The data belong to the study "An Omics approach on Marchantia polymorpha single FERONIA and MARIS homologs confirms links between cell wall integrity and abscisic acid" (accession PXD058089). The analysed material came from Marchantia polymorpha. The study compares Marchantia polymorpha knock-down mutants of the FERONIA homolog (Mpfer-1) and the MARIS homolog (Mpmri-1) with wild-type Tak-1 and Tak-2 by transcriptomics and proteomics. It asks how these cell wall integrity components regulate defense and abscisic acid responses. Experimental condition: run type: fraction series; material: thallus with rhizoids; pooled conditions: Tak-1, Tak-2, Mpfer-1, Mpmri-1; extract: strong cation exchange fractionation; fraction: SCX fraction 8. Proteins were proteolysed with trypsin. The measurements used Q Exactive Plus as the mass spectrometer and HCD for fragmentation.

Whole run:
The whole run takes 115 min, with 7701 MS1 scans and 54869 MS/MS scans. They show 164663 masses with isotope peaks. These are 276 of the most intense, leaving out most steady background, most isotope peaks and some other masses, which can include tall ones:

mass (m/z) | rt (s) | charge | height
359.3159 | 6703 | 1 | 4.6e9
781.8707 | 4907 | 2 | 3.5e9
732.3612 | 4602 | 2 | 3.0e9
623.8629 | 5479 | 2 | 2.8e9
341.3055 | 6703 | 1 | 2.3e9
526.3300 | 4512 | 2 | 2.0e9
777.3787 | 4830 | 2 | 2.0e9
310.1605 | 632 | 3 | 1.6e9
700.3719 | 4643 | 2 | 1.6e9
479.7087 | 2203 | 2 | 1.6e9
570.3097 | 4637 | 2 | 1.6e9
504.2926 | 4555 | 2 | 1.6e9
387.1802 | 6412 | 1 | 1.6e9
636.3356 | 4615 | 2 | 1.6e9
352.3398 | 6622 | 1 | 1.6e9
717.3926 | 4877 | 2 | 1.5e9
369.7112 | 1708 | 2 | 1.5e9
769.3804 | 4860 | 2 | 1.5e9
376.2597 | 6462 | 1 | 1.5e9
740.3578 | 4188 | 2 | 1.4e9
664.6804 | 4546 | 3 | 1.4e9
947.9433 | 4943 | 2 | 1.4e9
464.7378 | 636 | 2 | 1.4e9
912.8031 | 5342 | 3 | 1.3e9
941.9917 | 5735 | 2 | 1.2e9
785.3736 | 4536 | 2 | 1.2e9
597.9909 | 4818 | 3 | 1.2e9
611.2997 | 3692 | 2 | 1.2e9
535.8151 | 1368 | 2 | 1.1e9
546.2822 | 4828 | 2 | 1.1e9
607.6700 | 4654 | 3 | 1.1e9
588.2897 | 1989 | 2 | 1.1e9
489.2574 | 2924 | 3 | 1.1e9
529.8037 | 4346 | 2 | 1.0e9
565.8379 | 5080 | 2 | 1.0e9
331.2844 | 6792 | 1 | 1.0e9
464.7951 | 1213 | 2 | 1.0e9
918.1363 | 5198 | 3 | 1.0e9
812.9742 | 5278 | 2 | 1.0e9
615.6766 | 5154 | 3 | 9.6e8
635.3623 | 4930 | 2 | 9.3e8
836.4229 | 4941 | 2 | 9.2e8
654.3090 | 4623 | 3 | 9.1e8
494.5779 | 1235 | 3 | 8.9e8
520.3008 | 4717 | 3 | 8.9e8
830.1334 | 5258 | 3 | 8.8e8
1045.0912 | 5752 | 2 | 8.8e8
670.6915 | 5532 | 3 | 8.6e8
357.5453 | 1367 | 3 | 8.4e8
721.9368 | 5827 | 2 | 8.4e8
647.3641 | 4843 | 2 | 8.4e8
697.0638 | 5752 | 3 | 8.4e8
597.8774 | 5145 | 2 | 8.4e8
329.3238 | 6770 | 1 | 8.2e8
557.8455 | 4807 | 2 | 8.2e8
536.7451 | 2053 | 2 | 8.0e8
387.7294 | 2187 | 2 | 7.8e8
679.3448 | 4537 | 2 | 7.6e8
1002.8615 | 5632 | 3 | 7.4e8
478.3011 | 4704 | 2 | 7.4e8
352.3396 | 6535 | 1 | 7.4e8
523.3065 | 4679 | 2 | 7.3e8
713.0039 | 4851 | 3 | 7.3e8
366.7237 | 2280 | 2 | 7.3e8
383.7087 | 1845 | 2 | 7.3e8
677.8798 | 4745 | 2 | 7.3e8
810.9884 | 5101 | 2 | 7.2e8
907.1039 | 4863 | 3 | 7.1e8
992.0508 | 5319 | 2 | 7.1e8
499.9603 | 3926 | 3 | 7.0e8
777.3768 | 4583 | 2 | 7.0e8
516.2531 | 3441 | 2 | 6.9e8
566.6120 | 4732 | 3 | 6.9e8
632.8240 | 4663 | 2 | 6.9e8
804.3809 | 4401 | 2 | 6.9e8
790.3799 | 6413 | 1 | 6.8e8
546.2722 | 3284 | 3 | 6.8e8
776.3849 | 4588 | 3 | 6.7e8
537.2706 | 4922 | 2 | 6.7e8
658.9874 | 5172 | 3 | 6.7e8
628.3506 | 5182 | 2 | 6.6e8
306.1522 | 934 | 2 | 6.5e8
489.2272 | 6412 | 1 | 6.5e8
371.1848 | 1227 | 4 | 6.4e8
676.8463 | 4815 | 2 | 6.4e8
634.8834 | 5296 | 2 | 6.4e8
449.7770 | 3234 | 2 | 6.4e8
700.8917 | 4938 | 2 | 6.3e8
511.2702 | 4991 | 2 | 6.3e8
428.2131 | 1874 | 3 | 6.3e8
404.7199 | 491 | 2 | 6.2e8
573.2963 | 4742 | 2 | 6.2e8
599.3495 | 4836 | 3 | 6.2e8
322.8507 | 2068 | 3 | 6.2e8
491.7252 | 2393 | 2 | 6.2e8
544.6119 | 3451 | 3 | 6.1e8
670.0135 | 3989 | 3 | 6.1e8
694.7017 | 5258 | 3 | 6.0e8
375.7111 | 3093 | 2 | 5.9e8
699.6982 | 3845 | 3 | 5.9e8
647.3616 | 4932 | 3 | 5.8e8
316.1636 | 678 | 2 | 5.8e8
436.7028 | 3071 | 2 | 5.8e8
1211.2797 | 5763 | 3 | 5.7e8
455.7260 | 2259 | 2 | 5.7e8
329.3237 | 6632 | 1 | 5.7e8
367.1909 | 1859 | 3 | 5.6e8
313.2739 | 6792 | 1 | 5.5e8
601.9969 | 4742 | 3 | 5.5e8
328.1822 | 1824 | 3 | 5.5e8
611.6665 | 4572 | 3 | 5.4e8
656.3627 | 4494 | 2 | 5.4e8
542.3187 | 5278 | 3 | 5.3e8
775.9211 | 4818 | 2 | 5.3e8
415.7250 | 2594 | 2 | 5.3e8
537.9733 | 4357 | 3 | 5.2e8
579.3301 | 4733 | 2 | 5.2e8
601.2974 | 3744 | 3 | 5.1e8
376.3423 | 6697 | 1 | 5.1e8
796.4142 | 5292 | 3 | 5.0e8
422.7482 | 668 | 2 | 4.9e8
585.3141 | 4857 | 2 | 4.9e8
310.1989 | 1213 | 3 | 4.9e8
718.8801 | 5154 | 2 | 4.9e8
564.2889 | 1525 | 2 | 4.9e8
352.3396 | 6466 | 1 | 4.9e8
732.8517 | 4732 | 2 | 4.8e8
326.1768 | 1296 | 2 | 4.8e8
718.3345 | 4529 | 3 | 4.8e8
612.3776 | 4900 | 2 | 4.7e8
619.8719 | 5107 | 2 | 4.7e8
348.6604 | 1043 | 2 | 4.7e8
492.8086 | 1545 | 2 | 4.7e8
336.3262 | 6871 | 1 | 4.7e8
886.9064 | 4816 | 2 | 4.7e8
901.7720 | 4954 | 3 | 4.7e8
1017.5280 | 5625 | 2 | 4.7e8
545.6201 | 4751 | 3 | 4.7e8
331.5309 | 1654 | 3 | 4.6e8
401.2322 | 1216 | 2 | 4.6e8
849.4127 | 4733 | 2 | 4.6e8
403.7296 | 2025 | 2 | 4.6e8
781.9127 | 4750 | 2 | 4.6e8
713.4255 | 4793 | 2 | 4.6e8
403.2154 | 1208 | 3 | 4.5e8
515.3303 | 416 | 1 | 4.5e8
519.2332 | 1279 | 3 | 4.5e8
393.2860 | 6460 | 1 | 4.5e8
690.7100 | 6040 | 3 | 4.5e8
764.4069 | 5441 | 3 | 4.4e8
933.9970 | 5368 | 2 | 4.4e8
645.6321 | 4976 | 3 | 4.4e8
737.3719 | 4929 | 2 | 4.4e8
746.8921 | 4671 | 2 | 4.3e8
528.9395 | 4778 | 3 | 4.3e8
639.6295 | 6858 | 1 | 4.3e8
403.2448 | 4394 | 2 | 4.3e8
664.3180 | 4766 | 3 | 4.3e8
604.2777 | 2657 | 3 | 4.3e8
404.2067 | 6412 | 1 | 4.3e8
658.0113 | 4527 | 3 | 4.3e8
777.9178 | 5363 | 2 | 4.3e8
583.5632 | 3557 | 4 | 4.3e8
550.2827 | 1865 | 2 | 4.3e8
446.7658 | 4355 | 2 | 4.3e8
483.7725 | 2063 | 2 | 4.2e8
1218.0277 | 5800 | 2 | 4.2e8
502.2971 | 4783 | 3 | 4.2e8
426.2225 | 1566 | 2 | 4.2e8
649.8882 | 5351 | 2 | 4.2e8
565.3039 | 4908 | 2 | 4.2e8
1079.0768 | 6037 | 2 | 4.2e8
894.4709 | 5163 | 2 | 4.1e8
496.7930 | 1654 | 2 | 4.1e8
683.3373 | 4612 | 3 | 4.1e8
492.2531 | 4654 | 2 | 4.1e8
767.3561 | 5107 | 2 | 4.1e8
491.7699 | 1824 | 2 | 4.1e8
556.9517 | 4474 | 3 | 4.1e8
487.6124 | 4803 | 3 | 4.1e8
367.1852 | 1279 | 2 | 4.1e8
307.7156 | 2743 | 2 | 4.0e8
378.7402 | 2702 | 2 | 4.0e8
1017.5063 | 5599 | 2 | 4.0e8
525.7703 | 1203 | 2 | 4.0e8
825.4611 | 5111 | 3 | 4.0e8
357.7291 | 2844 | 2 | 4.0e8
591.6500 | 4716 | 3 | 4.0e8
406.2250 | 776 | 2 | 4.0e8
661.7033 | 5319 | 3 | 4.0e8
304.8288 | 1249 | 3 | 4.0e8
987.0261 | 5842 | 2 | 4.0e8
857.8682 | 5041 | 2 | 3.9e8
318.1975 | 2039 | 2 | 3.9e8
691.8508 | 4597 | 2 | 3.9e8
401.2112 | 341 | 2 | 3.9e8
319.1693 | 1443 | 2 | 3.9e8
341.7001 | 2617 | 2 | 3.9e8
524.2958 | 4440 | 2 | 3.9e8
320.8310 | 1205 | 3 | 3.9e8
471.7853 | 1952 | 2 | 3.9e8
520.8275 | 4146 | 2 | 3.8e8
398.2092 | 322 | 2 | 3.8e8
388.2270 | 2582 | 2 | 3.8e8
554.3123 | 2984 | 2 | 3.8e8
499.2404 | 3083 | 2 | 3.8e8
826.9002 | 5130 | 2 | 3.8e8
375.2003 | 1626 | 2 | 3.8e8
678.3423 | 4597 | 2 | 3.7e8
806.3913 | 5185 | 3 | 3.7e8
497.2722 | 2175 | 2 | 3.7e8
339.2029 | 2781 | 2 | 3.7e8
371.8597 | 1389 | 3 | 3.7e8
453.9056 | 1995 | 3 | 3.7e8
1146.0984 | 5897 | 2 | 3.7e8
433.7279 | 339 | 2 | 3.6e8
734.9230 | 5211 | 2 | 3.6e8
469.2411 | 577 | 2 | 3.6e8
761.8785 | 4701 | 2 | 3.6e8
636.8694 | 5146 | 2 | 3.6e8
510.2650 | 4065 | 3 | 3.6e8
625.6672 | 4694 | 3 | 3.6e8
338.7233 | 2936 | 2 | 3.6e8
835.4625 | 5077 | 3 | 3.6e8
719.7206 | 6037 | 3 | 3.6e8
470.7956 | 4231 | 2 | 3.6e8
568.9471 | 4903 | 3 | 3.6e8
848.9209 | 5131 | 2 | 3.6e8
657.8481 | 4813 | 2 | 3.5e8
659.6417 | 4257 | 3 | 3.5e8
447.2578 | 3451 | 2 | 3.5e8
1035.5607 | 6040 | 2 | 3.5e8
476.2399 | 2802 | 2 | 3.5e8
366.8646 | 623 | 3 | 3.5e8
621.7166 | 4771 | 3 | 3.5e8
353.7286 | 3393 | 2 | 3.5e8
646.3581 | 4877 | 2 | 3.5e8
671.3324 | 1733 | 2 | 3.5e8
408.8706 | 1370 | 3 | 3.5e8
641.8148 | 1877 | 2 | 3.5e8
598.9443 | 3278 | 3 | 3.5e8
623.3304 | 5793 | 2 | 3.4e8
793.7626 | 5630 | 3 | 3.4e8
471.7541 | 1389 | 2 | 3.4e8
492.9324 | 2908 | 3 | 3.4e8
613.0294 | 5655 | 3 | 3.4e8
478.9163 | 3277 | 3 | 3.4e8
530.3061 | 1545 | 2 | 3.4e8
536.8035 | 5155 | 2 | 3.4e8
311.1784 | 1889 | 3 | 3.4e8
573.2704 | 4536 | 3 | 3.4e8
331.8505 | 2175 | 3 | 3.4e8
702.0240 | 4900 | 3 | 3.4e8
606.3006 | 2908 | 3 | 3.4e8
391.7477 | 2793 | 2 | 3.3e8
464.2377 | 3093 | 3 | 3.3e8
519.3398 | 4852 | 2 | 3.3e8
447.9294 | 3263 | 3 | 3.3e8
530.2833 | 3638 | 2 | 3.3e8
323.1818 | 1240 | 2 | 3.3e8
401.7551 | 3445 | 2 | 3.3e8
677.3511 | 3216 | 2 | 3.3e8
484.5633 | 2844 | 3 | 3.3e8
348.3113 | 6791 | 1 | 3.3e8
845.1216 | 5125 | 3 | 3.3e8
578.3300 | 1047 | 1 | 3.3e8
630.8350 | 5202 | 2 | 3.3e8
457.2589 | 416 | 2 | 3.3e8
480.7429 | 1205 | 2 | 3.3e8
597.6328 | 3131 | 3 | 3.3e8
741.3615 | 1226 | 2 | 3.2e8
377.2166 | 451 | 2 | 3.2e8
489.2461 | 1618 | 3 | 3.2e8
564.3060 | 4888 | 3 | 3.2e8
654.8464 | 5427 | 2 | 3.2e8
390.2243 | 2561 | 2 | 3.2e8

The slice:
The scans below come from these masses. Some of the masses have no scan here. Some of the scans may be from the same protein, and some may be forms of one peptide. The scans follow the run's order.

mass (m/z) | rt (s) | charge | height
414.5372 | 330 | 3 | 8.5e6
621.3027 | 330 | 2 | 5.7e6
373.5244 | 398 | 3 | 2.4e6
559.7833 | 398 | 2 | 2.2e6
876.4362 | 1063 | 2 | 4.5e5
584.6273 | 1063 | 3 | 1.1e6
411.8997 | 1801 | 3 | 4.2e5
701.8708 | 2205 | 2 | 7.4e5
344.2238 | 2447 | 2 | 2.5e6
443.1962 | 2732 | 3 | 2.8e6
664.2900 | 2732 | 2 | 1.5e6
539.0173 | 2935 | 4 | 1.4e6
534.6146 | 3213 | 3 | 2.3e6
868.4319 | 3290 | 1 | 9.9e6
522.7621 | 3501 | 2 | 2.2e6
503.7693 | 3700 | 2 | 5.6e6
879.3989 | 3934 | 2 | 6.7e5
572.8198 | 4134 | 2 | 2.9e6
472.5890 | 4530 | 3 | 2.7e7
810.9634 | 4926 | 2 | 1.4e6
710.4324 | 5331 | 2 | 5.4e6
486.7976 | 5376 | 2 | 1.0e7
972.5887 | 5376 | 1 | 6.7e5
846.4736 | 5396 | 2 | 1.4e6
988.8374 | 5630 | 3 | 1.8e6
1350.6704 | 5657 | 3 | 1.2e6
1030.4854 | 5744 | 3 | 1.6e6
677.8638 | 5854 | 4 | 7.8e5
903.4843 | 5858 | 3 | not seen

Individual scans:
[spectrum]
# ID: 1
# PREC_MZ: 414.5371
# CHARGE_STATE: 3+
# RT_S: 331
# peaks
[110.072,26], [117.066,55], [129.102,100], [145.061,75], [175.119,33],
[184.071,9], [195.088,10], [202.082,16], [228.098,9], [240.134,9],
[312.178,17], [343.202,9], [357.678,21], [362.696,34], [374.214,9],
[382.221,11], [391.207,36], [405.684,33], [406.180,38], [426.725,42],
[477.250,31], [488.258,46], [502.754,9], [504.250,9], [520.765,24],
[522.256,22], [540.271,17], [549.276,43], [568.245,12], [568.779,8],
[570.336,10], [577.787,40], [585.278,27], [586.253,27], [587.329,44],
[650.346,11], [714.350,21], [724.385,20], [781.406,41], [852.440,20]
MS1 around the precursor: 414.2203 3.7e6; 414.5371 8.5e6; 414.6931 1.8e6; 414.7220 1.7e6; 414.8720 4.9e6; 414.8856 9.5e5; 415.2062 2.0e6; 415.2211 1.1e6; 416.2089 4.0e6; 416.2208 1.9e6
Interpretation: SGGSTAGHVNQAR (0.99)
Fragment matches:
- 110.072: imm(H)
- 117.066: a2
- 145.061: b2
- 175.119: y1
- 184.071: b3-H2O
- 195.088: internal-GH
- 202.082: b3
- 362.696: y6++
- 374.214: y3
- 391.207: y7++
- 426.725: y8++
- 477.250: y9++
- 488.258: y4
- 520.765: y10++
- 540.271: y11-H2O++
- 549.276: y11++
- 568.779: y12-H2O++
- 577.787: y12++
- 587.329: y5
- 724.385: y6
- 781.406: y7
- 852.440: y8

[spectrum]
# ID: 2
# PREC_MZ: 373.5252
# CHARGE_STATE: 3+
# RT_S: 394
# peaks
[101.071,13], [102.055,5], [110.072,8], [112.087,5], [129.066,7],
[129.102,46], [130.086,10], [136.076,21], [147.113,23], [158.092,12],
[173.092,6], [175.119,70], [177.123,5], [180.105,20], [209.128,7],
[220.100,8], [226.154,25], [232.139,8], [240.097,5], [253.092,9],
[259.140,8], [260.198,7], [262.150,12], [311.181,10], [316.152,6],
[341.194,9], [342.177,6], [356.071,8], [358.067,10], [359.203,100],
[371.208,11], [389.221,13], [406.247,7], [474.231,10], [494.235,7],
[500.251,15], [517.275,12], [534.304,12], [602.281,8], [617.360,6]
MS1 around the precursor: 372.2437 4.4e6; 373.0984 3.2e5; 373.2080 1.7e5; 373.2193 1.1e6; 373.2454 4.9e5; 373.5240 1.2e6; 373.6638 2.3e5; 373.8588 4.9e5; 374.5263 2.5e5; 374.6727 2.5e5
Interpretation: KPYQQDPSR (0.99)
Fragment matches:
- 101.071: imm(Q)
- 112.087: imm(R-NH3)
- 136.076: imm(Y)
- 158.092: y1-NH3
- 175.119: y1
- 180.105: y3++
- 209.128: b2-NH3
- 226.154: b2
- 259.140: b4++
- 262.150: y2
- 341.194: y3-H2O
- 342.177: y3-NH3
- 359.203: y3
- 371.208: b3-H2O
- 389.221: b3
- 474.231: y4
- 500.251: b4-NH3
- 517.275: b4
- 602.281: y5

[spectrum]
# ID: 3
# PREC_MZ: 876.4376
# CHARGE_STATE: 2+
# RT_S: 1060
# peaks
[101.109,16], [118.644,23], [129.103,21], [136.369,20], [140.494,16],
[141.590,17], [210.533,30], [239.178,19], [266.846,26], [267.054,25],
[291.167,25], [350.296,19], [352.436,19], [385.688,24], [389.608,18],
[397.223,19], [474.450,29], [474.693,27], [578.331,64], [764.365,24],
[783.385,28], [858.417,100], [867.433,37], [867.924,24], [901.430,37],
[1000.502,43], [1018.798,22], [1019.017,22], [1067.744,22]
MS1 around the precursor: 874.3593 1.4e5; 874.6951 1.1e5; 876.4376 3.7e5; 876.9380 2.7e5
Interpretation: VSTHNNVVHETAATGSK (0.90)
Fragment matches:
- 129.103: y1-H2O
- 291.167: y3
- 764.365: y8
- 783.385: y15++
- 867.433: precursor-H2O++
- 867.924: precursor-NH3++
- 901.430: y9
- 1000.502: y10

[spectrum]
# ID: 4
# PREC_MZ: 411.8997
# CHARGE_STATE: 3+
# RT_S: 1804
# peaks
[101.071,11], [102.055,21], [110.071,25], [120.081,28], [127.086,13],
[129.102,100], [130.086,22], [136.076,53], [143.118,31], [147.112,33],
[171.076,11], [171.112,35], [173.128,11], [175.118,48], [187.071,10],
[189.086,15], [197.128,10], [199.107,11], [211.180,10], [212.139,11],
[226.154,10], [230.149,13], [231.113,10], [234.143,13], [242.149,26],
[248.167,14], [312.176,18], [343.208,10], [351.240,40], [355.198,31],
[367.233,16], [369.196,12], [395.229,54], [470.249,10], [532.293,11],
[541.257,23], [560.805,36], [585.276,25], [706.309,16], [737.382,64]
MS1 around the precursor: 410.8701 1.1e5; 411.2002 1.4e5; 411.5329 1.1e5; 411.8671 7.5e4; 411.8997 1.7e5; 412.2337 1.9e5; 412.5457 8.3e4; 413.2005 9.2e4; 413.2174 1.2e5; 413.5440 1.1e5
Interpretation: LGPTKPVSGYSK (0.99)
Fragment matches:
- 129.102: y1-H2O
- 130.086: y1-NH3
- 136.076: imm(Y)
- 143.118: a2
- 147.112: y1
- 171.112: b2
- 199.107: y3++
- 234.143: y2
- 355.198: y10+++
- 369.196: y7++
- 532.293: y10++
- 541.257: y5
- 560.805: y11++
- 737.382: y7

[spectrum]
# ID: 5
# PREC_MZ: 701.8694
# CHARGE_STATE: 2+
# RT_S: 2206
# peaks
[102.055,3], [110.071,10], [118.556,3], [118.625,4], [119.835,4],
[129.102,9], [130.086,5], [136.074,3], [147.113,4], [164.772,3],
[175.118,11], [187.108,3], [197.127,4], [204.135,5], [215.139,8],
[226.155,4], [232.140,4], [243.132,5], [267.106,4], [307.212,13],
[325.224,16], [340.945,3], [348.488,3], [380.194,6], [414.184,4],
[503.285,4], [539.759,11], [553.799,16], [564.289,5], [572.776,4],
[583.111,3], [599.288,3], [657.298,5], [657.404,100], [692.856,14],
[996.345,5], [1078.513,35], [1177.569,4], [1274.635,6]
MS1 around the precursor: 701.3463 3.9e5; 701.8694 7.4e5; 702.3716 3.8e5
Interpretation: KPVPTGDVYEAAR (0.75)
Fragment matches:
- 102.055: imm(E)
- 136.074: imm(Y)
- 175.118: y1
- 226.155: b2
- 307.212: b3-H2O
- 325.224: b3
- 539.759: y10++
- 692.856: precursor-H2O++
- 1078.513: y10
- 1274.635: y12

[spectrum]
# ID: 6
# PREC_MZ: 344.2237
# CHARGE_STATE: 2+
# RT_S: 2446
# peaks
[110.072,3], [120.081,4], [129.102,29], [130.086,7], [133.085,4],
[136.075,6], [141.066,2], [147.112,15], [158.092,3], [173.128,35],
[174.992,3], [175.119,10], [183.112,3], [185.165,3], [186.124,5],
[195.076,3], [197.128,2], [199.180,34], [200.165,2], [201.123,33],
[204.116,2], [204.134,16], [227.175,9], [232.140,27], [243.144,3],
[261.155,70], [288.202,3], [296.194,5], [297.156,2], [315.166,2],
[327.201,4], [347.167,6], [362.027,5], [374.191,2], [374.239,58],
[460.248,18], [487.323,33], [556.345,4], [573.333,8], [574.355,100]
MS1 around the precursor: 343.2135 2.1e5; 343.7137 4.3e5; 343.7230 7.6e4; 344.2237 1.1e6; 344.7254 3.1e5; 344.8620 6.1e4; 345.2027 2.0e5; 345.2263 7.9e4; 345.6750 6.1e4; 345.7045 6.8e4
Interpretation: ISIIGGK (0.99)
Fragment matches:
- 129.102: y1-H2O
- 130.086: y1-NH3
- 147.112: y1
- 173.128: a2
- 183.112: b2-H2O
- 186.124: y2-H2O
- 199.180: internal-II-CO
- 201.123: b2
- 204.134: y2
- 227.175: internal-II
- 243.144: y3-H2O
- 261.155: y3
- 296.194: b3-H2O
- 374.239: y4
- 487.323: y5
- 556.345: y6-H2O
- 574.355: y6

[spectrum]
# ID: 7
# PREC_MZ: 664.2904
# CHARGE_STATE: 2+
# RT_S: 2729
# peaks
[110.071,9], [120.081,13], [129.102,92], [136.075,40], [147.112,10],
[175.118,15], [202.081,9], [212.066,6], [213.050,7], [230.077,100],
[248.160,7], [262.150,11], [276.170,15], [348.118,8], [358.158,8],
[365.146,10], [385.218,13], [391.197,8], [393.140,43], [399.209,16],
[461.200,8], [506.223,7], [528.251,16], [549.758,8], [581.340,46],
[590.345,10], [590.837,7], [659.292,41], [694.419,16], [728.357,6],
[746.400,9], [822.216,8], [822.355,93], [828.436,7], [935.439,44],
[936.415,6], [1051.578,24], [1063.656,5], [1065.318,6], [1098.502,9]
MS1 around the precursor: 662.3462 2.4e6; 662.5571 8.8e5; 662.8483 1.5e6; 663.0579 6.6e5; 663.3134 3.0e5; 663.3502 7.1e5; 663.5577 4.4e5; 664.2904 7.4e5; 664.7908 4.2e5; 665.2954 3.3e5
Interpretation: DNYLYMEHSR (0.99)
Fragment matches:
- 110.071: imm(H)
- 136.075: imm(Y)
- 175.118: y1
- 202.081: a2
- 212.066: b2-H2O
- 213.050: b2-NH3
- 230.077: b2
- 262.150: y2
- 365.146: a3
- 391.197: internal-NYL
- 393.140: b3
- 399.209: y3
- 506.223: b4
- 528.251: y4
- 549.758: y8++
- 659.292: y5
- 822.355: y6
- 935.439: y7
- 1098.502: y8

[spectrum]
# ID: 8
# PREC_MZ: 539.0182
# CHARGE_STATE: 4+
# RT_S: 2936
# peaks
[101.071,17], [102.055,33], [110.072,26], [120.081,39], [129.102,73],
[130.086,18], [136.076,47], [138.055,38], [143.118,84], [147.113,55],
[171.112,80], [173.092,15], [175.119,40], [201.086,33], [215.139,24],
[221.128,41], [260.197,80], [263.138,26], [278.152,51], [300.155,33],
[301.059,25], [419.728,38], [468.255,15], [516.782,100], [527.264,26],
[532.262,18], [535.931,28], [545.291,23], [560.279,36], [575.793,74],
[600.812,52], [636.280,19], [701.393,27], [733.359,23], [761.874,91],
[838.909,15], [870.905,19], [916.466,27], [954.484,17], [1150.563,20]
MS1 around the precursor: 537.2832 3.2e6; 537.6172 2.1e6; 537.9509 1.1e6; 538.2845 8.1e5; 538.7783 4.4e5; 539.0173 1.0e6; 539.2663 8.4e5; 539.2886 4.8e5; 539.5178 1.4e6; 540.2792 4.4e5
Interpretation: VAELAM[Oxidation]GSVEPHGVNRPDMK (0.99)
Fragment matches:
- 102.055: imm(E)
- 110.072: imm(H)
- 129.102: y1-H2O
- 130.086: y1-NH3
- 143.118: a2
- 147.113: y1
- 171.112: b2
- 173.092: internal-AE-CO
- 201.086: internal-AE
- 278.152: y2
- 300.155: b3
- 527.264: y9++
- 575.793: y10++
- 733.359: y13++
- 761.874: y14++
- 838.909: y16-CH4SO++
- 870.905: y16++
- 916.466: y8
- 1150.563: y10

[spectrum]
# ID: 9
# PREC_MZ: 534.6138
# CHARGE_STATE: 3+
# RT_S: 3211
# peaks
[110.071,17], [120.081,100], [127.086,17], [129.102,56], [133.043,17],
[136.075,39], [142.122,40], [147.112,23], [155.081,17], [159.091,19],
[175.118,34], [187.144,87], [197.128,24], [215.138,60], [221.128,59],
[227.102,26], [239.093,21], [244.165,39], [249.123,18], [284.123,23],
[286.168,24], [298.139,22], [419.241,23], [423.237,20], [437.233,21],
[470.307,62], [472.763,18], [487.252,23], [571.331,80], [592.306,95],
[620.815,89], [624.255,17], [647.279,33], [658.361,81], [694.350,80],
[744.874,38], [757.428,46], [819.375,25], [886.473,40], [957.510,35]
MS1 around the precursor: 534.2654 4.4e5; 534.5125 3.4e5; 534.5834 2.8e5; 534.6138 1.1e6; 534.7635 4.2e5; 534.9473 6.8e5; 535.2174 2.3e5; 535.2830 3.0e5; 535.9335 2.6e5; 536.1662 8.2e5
Interpretation: ITFGPEAEVSPGNRK (0.99)
Fragment matches:
- 120.081: imm(F)
- 127.086: internal-GP-CO
- 129.102: y1-H2O
- 147.112: y1
- 155.081: internal-GP
- 187.144: a2
- 197.128: b2-H2O
- 215.138: b2
- 221.128: internal-TF-CO
- 227.102: internal-PE
- 249.123: internal-TF
- 284.123: internal-GPE
- 286.168: y5++
- 298.139: internal-PEA
- 571.331: y5
- 592.306: y11++
- 620.815: y12++
- 658.361: y6
- 694.350: y13++
- 744.874: y14++
- 757.428: y7
- 886.473: y8
- 957.510: y9

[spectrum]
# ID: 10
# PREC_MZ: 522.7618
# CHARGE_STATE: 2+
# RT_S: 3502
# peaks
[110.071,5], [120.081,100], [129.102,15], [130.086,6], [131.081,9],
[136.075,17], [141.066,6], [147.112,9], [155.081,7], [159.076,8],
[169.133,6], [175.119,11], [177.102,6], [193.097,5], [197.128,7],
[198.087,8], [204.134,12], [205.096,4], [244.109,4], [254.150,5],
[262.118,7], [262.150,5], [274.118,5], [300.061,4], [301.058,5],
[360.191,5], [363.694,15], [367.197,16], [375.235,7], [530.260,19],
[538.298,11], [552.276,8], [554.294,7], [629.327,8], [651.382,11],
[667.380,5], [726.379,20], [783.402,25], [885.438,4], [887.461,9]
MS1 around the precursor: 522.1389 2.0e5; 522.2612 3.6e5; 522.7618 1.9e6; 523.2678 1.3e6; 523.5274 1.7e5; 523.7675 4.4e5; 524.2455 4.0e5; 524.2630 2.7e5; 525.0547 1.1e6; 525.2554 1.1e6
Interpretation: GGFGPVYYGK (0.99)
Fragment matches:
- 120.081: imm(F)
- 129.102: y1-H2O
- 130.086: y1-NH3
- 136.075: imm(Y)
- 147.112: y1
- 155.081: internal-GP
- 169.133: internal-PV-CO
- 177.102: internal-GF-CO
- 197.128: internal-PV
- 204.134: y2
- 205.096: internal-GF
- 244.109: b3-H2O
- 254.150: internal-GPV
- 262.118: b3
- 360.191: internal-PVY
- 363.694: y6++
- 367.197: y3
- 530.260: y4
- 629.327: y5
- 726.379: y6
- 783.402: y7

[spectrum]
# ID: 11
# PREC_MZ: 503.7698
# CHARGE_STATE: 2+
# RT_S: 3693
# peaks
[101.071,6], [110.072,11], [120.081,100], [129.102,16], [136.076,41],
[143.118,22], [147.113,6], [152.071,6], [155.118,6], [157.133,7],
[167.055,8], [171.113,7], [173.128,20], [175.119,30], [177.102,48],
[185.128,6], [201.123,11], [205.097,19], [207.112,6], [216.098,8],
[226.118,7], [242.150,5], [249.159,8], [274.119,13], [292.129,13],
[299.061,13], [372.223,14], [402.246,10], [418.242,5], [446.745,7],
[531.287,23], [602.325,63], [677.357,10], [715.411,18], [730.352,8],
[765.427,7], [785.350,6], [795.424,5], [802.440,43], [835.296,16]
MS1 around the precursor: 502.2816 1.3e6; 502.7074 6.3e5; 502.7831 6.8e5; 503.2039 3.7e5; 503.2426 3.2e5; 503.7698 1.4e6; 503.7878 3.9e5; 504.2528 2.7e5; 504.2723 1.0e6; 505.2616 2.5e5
Interpretation: GFSLAEVQR (0.99)
Fragment matches:
- 101.071: imm(Q)
- 120.081: imm(F)
- 157.133: internal-LA-CO
- 173.128: internal-SL-CO
- 175.119: y1
- 177.102: a2
- 185.128: internal-LA
- 201.123: internal-SL
- 205.097: b2
- 274.119: b3-H2O
- 292.129: b3
- 402.246: y3
- 531.287: y4
- 602.325: y5
- 715.411: y6
- 802.440: y7

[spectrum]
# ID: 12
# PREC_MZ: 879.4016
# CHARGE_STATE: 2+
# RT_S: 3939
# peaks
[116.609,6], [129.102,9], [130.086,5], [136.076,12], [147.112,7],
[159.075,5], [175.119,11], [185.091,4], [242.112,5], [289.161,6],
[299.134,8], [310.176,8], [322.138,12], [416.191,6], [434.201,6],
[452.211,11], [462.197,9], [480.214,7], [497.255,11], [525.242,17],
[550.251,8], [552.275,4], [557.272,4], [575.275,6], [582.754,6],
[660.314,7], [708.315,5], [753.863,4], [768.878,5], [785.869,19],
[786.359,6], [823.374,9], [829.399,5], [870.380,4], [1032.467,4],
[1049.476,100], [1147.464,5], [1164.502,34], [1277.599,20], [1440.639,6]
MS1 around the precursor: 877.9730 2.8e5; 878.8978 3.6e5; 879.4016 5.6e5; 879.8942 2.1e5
Interpretation: GTTGYLDPEYYAHNR picked at isotope +1 (0.99)
Fragment matches:
- 136.076: imm(Y)
- 159.075: b2
- 175.119: y1
- 242.112: b3-H2O
- 289.161: y2
- 299.134: b4-H2O
- 322.138: internal-TGY
- 452.211: a5
- 462.197: b5-H2O
- 480.214: b5
- 497.255: y4
- 525.242: y8++
- 575.275: b6-H2O
- 582.754: y9++
- 660.314: y5
- 708.315: b7
- 823.374: y6
- 870.380: precursor-NH3++
- 1049.476: y8
- 1147.464: y9-NH3
- 1164.502: y9
- 1277.599: y10
- 1440.639: y11

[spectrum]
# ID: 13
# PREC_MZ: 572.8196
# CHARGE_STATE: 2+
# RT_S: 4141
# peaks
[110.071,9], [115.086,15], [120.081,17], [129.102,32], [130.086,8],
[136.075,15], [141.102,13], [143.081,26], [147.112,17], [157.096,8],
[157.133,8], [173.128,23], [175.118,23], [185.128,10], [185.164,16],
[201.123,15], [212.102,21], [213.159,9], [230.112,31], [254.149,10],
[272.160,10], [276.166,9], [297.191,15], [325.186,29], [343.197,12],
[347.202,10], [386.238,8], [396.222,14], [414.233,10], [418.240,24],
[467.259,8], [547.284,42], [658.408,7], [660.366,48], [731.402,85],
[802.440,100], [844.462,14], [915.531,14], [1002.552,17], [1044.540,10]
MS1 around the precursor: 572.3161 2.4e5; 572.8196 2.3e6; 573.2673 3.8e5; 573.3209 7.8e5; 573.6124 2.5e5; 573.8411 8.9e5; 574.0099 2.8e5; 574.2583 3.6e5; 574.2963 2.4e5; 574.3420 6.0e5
Interpretation: AASLAALEAATR (0.99)
Fragment matches:
- 115.086: a2
- 143.081: b2
- 157.133: internal-LA-CO
- 173.128: internal-SL-CO
- 175.118: y1
- 185.128: internal-LA
- 201.123: internal-SL
- 212.102: b3-H2O
- 230.112: b3
- 254.149: internal-ASL-H2O
- 272.160: internal-ASL
- 276.166: y2
- 325.186: b4-H2O
- 343.197: b4
- 347.202: y3
- 386.238: a5
- 396.222: b5-H2O
- 414.233: b5
- 418.240: y4
- 467.259: b6-H2O
- 547.284: y5
- 660.366: y6
- 731.402: y7
- 802.440: y8
- 915.531: y9
- 1002.552: y10

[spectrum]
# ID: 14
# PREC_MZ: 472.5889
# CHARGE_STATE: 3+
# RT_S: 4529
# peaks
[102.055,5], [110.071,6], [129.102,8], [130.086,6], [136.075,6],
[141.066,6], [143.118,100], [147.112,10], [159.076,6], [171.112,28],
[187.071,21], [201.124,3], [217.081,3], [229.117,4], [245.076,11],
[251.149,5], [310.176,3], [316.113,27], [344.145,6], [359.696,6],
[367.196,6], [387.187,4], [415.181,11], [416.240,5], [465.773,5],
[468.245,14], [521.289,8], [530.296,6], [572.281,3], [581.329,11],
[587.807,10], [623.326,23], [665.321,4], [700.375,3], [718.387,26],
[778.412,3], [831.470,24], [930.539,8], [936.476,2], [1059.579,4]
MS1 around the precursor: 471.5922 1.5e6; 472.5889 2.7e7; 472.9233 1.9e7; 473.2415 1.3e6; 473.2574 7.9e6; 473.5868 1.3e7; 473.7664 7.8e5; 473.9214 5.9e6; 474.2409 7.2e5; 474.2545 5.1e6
Interpretation: AVADEVIHLTGYK (0.99)
Fragment matches:
- 102.055: imm(E)
- 110.071: imm(H)
- 129.102: y1-H2O
- 130.086: y1-NH3
- 136.075: imm(Y)
- 141.066: internal-TG-H2O
- 143.118: a2
- 147.112: y1
- 159.076: internal-TG
- 171.112: b2
- 187.071: internal-AD
- 201.124: internal-EV-CO
- 217.081: internal-DE-CO
- 229.117: internal-EV
- 245.076: internal-DE
- 251.149: internal-IH
- 310.176: y2
- 316.113: internal-ADE
- 344.145: internal-DEV
- 359.696: y6++
- 367.196: y3
- 415.181: internal-VADE
- 416.240: y7++
- 465.773: y8++
- 468.245: y4
- 521.289: y9-H2O++
- 530.296: y9++
- 581.329: y5
- 587.807: y10++
- 623.326: y11++
- 700.375: y6-H2O
- 718.387: y6
- 831.470: y7
- 930.539: y8
- 1059.579: y9

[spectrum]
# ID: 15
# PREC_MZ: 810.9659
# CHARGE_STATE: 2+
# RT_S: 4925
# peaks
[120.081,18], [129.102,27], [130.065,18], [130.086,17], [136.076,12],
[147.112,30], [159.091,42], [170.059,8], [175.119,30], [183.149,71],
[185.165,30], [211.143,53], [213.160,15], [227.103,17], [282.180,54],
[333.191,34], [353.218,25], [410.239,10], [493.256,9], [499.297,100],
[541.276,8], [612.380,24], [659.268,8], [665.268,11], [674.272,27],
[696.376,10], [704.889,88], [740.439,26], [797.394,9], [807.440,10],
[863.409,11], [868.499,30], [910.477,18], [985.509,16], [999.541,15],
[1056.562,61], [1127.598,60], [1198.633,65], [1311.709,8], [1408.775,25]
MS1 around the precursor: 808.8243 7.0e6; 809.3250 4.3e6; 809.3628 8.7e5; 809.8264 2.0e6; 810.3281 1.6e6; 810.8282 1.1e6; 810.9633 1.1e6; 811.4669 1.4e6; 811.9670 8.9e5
Interpretation: LVPIAAGMQQLPQVR (0.99)
Fragment matches:
- 175.119: y1
- 183.149: internal-PI-CO
- 185.165: a2
- 211.143: internal-PI
- 213.160: b2
- 282.180: internal-PIA
- 353.218: internal-PIAA
- 410.239: internal-PIAAG
- 499.297: y4
- 541.276: internal-PIAAGM
- 612.380: y5
- 696.376: y13-NH3++
- 704.889: y13++
- 740.439: y6
- 868.499: y7
- 999.541: y8
- 1056.562: y9
- 1127.598: y10
- 1198.633: y11
- 1311.709: y12
- 1408.775: y13

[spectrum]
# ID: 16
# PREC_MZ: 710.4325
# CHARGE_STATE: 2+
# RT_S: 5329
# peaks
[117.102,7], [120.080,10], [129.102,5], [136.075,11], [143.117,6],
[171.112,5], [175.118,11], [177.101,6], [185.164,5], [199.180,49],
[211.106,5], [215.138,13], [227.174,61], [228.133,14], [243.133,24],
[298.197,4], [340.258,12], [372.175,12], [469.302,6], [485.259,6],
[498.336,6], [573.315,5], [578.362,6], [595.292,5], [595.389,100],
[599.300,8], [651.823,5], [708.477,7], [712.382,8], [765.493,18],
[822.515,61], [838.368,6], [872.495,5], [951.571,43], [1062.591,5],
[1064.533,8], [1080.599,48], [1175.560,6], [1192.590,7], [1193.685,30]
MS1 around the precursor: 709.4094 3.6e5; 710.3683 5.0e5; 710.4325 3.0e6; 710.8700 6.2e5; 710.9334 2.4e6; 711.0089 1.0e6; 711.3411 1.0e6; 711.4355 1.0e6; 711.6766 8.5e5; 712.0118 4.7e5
Interpretation: LIIEEGGLPPLLR (0.99)
Fragment matches:
- 143.117: internal-GL-CO
- 171.112: internal-GL
- 175.118: y1
- 199.180: a2
- 215.138: internal-IE-CO
- 227.174: b2
- 228.133: internal-GGL
- 243.133: internal-IE
- 340.258: b3
- 372.175: internal-IEE
- 469.302: b4
- 485.259: internal-IIEE
- 498.336: y4
- 578.362: y5-NH3
- 595.389: y5
- 708.477: y6
- 712.382: b7
- 765.493: y7
- 822.515: y8
- 1062.591: y10-H2O
- 1080.599: y10
- 1193.685: y11

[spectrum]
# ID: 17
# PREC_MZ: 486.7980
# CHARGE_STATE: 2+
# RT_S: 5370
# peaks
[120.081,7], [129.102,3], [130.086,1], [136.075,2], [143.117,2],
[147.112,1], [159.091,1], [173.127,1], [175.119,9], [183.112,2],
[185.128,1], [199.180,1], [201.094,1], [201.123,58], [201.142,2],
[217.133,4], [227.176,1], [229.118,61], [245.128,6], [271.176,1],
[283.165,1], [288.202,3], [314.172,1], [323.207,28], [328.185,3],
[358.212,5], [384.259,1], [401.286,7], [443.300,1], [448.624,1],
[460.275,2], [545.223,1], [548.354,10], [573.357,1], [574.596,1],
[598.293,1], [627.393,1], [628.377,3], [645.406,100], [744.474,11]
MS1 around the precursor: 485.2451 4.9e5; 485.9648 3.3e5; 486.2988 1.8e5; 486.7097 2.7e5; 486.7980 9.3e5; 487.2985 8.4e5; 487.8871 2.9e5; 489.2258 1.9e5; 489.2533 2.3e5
Interpretation: DLVPFLIR (0.99)
Fragment matches:
- 120.081: imm(F)
- 175.119: y1
- 199.180: internal-LI-CO
- 201.123: a2
- 217.133: internal-PF-CO
- 227.176: internal-LI
- 229.118: b2
- 245.128: internal-PF
- 271.176: y2-NH3
- 288.202: y2
- 323.207: y5++
- 328.185: b3
- 358.212: internal-PFL
- 384.259: y3-NH3
- 401.286: y3
- 548.354: y4
- 628.377: y5-NH3
- 645.406: y5
- 744.474: y6

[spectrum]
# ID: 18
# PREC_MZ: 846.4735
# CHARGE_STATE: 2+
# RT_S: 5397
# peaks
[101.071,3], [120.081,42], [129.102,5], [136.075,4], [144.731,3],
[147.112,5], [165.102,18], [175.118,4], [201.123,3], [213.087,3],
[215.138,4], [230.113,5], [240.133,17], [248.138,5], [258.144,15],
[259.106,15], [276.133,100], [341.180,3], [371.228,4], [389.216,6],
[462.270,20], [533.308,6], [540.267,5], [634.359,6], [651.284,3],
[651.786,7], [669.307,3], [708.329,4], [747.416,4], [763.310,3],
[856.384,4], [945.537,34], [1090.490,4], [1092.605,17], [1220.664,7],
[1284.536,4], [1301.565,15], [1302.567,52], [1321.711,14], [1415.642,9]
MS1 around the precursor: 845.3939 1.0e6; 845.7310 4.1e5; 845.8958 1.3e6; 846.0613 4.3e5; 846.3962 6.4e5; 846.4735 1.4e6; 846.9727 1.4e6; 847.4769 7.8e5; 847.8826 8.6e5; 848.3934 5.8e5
Interpretation: GSIITQFPTITAPFAK (0.99)
Fragment matches:
- 101.071: imm(Q)
- 120.081: imm(F)
- 129.102: y1-H2O
- 147.112: y1
- 201.123: y2-NH3
- 240.133: b3-H2O
- 258.144: b3
- 371.228: b4
- 462.270: y4
- 533.308: y5
- 634.359: y6
- 945.537: y9
- 1092.605: y10
- 1220.664: y11
- 1321.711: y12
Likely interfering peptide: FQIPDSFWEYTEK, charge 2, m/z 845.39; its peaks: b2 276.133, b3 389.216, y4 540.267, y5 669.307, y10 1301.565

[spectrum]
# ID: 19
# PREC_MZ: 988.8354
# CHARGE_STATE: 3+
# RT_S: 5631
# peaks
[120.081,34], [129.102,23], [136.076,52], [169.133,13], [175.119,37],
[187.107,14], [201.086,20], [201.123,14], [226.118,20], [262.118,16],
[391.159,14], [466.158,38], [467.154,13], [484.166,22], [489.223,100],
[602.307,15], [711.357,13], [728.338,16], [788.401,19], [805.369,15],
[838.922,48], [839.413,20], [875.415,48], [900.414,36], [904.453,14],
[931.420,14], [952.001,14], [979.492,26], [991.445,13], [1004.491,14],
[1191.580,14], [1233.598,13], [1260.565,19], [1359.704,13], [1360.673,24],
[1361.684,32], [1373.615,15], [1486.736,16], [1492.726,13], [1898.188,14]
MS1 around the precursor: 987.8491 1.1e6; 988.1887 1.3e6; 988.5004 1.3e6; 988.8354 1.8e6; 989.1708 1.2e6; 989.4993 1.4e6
Interpretation: unidentified

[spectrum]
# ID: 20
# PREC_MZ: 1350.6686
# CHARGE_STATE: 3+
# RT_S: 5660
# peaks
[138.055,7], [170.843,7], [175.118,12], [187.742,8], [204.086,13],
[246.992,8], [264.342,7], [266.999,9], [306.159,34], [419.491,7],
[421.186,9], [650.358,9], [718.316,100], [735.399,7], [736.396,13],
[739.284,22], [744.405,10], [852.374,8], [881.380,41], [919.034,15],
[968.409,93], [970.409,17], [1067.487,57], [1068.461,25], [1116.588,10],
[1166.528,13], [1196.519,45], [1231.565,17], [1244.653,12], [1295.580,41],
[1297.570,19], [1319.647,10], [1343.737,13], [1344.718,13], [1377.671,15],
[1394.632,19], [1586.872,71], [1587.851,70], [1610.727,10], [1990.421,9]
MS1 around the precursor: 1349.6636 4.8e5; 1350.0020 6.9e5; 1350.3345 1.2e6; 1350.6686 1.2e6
Interpretation: ALTQVHPQLQQVSGVPYSFEDLSQVVEVSYPAEDMR picked at isotope +3 (0.65); else ALTQVHPQLQQVSGVPYSFEDLSQ[Deamidated]VVEVSYPAEDMR picked at isotope +2 (0.25)
The extra dalton could be deamidation or an isotope peak.
Fragment matches, assuming the first:
- 175.118: y1
- 306.159: y2
- 421.186: y3
- 650.358: b6
- 718.316: y6
- 735.399: b14-H2O++
- 744.405: b14++
- 881.380: y7
- 968.409: y8
- 1067.487: y9
- 1196.519: y10
- 1295.580: y11
- 1343.737: b12
- 1586.872: b15

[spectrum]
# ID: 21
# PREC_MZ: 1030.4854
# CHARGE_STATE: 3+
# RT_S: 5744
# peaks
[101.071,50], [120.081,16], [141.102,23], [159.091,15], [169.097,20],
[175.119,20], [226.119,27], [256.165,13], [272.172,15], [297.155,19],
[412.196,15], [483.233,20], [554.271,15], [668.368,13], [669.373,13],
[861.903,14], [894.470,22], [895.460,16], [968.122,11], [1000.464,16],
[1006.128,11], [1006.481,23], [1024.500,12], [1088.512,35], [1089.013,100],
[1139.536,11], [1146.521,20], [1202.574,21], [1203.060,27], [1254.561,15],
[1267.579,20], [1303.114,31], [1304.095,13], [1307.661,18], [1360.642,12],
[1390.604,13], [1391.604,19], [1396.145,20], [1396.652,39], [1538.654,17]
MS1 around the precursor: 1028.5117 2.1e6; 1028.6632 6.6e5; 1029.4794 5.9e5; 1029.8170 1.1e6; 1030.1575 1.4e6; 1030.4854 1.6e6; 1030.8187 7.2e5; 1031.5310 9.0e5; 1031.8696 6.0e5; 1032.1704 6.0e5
Interpretation: APQWAELDPELDAIFHDDEPEGPELPR picked at isotope +3 (0.90)
Fragment matches:
- 101.071: imm(Q)
- 120.081: imm(F)
- 141.102: a2
- 159.091: imm(W)
- 169.097: b2
- 175.119: y1
- 272.172: y2
- 297.155: b3
- 412.196: internal-PQW
- 483.233: b4
- 554.271: b5
- 668.368: y6
- 669.373: y6 13C
- 894.470: y8
- 1006.481: y9-NH3
- 1088.512: y19++
- 1089.013: y19++ 13C
- 1202.574: y21++

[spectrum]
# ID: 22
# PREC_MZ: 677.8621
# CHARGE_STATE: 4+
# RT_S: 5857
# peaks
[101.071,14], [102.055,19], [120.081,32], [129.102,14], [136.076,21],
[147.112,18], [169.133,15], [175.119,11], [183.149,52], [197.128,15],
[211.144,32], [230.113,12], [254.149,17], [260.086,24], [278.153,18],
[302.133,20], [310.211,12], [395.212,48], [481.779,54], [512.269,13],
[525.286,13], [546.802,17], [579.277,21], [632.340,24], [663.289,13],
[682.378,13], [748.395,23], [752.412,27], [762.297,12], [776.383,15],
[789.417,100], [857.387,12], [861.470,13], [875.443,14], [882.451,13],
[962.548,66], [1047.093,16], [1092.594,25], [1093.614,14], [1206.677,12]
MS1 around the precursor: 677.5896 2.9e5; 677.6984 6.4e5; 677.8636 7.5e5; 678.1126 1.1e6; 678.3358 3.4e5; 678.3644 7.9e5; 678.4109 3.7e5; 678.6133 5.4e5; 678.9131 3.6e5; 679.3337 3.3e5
Interpretation: LTADDFLVVSGDLVSDVPLGAVAAAHR (0.90)
Fragment matches:
- 120.081: imm(F)
- 175.119: y1
- 197.128: b2-H2O
- 260.086: internal-SGD
- 302.133: internal-VSD
- 310.211: internal-VPL
- 481.779: y10++
- 525.286: y5
- 632.340: y13++
- 663.289: b6
- 752.412: y8
- 776.383: b7
- 875.443: b8
- 962.548: y10

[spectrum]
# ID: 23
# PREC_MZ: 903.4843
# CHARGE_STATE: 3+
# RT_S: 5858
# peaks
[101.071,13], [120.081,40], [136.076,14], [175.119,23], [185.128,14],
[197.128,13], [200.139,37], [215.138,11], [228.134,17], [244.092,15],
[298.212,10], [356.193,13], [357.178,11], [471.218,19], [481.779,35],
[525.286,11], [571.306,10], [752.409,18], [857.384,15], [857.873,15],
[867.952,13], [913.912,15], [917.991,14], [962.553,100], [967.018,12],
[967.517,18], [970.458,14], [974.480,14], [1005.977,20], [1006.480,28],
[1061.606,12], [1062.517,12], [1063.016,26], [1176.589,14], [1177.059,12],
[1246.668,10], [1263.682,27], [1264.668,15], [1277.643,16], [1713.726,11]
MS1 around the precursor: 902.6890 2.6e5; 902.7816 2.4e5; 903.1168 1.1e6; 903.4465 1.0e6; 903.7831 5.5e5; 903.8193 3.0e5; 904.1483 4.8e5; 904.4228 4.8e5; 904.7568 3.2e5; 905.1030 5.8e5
The same neutral mass as scan 22, in a different charge state and at about the same time. The peaks in common include scan 22's y1, y5, y8, y10 and y10++.
Interpretation: LTADDFLVVSGDLVSDVPLGAVAAAHR (0.90)
Fragment matches:
- 120.081: imm(F)
- 175.119: y1
- 197.128: b2-H2O
- 215.138: b2
- 228.134: internal-GAV
- 481.779: y10++
- 525.286: y5
- 752.409: y8
- 867.952: y18++
- 962.553: y10
- 967.018: y20++
- 967.517: y20++ 13C
- 1061.606: y11
- 1246.668: y13-NH3
- 1263.682: y13

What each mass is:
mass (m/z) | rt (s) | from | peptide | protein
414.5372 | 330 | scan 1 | SGGSTAGHVNQAR | non-specific serine/threonine protein kinase (A0A176WGF7)
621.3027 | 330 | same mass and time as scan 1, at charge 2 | SGGSTAGHVNQAR | non-specific serine/threonine protein kinase (A0A176WGF7)
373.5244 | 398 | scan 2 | KPYQQDPSR | DUF7792 domain-containing protein (A0A176VZH1)
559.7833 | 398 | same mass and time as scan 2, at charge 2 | KPYQQDPSR | DUF7792 domain-containing protein (A0A176VZH1)
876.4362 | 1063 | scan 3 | VSTHNNVVHETAATGSK | Translation initiation factor eIF2B subunit gamma (A0A176VLP8)
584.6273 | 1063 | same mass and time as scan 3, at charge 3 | VSTHNNVVHETAATGSK | Translation initiation factor eIF2B subunit gamma (A0A176VLP8)
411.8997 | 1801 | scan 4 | LGPTKPVSGYSK | DUF7792 domain-containing protein (A0A176VZH1)
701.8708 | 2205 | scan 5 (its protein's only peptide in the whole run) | KPVPTGDVYEAAR (uncertain) | BTB domain-containing protein (A0A176VZY4), if the peptide is right (rests on one peptide)
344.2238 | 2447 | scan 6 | ISIIGGK | Trafficking protein particle complex subunit 11 (A0A176VC64)
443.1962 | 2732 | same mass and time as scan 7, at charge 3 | DNYLYMEHSR | DUF7792 domain-containing protein (A0A176VZH1)
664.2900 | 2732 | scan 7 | DNYLYMEHSR | DUF7792 domain-containing protein (A0A176VZH1)
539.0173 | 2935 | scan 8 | VAELAM[Oxidation]GSVEPHGVNRPDMK | non-specific serine/threonine protein kinase (A0A176WGF7)
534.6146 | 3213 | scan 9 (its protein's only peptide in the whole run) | ITFGPEAEVSPGNRK | MYND-type domain-containing protein (A0A176VUD4) (rests on one peptide)
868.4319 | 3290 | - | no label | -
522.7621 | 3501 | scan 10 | GGFGPVYYGK | non-specific serine/threonine protein kinase (A0A176WGF7)
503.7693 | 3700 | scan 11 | GFSLAEVQR | non-specific serine/threonine protein kinase (A0A176WGF7)
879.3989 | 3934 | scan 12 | GTTGYLDPEYYAHNR picked at isotope +1 | non-specific serine/threonine protein kinase (A0A176WGF7)
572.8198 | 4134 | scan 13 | AASLAALEAATR | DUF7792 domain-containing protein (A0A176VZH1)
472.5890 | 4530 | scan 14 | AVADEVIHLTGYK | Translation initiation factor eIF2B subunit gamma (A0A176VLP8)
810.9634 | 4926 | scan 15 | LVPIAAGMQQLPQVR | Trafficking protein particle complex subunit 11 (A0A176VC64)
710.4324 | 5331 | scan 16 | LIIEEGGLPPLLR | DUF7792 domain-containing protein (A0A176VZH1)
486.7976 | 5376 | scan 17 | DLVPFLIR | Translation initiation factor eIF2B subunit gamma (A0A176VLP8)
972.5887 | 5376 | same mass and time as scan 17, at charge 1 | DLVPFLIR | Translation initiation factor eIF2B subunit gamma (A0A176VLP8)
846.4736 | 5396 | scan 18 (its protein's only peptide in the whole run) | GSIITQFPTITAPFAK | Uncharacterized protein (A0A176WKU8) (rests on one peptide)
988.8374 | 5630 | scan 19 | no label | -
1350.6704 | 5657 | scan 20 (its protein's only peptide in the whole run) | ALTQVHPQLQQVSGVPYSFEDLSQVVEVSYPAEDMR picked at isotope +3 (uncertain) | MYND-type domain-containing protein (A0A176VUD4) (rests on one peptide)
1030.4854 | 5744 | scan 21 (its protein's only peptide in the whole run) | APQWAELDPELDAIFHDDEPEGPELPR picked at isotope +3 | BTB domain-containing protein (A0A176VZY4) (rests on one peptide)
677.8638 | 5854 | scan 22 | LTADDFLVVSGDLVSDVPLGAVAAAHR | Translation initiation factor eIF2B subunit gamma (A0A176VLP8)
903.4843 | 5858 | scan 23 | LTADDFLVVSGDLVSDVPLGAVAAAHR | Translation initiation factor eIF2B subunit gamma (A0A176VLP8)

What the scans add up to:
- Scans 1, 8, 10, 11 and 12: 5 peptides of non-specific serine/threonine protein kinase (AXG93_2190s1300, A0A176WGF7). These scans cover residues 632-653, 665-674, 821-835 and 905-924 of its 1014 residues.
- Scans 2, 4, 7, 13 and 16: 5 peptides of DUF7792 domain-containing protein (AXG93_812s1000, A0A176VZH1). These scans cover residues 210-222, 383-403, 597-606 and 651-662 of its 699 residues.
- Scans 3, 14, 17, 22 and 23: 4 peptides of Translation initiation factor eIF2B subunit gamma (AXG93_3833s1210, A0A176VLP8). These scans cover residues 106-132, 241-248 and 332-361 of its 461 residues.
- Scans 6 and 15: 2 peptides of Trafficking protein particle complex subunit 11 (AXG93_163s1320, A0A176VC64). These scans cover residues 50-56 and 1149-1163 of its 1207 residues.
- Scans 9 and 20: 2 peptides of MYND-type domain-containing protein (AXG93_4776s1400, A0A176VUD4). These scans cover residues 130-144 and 195-230 of its 619 residues.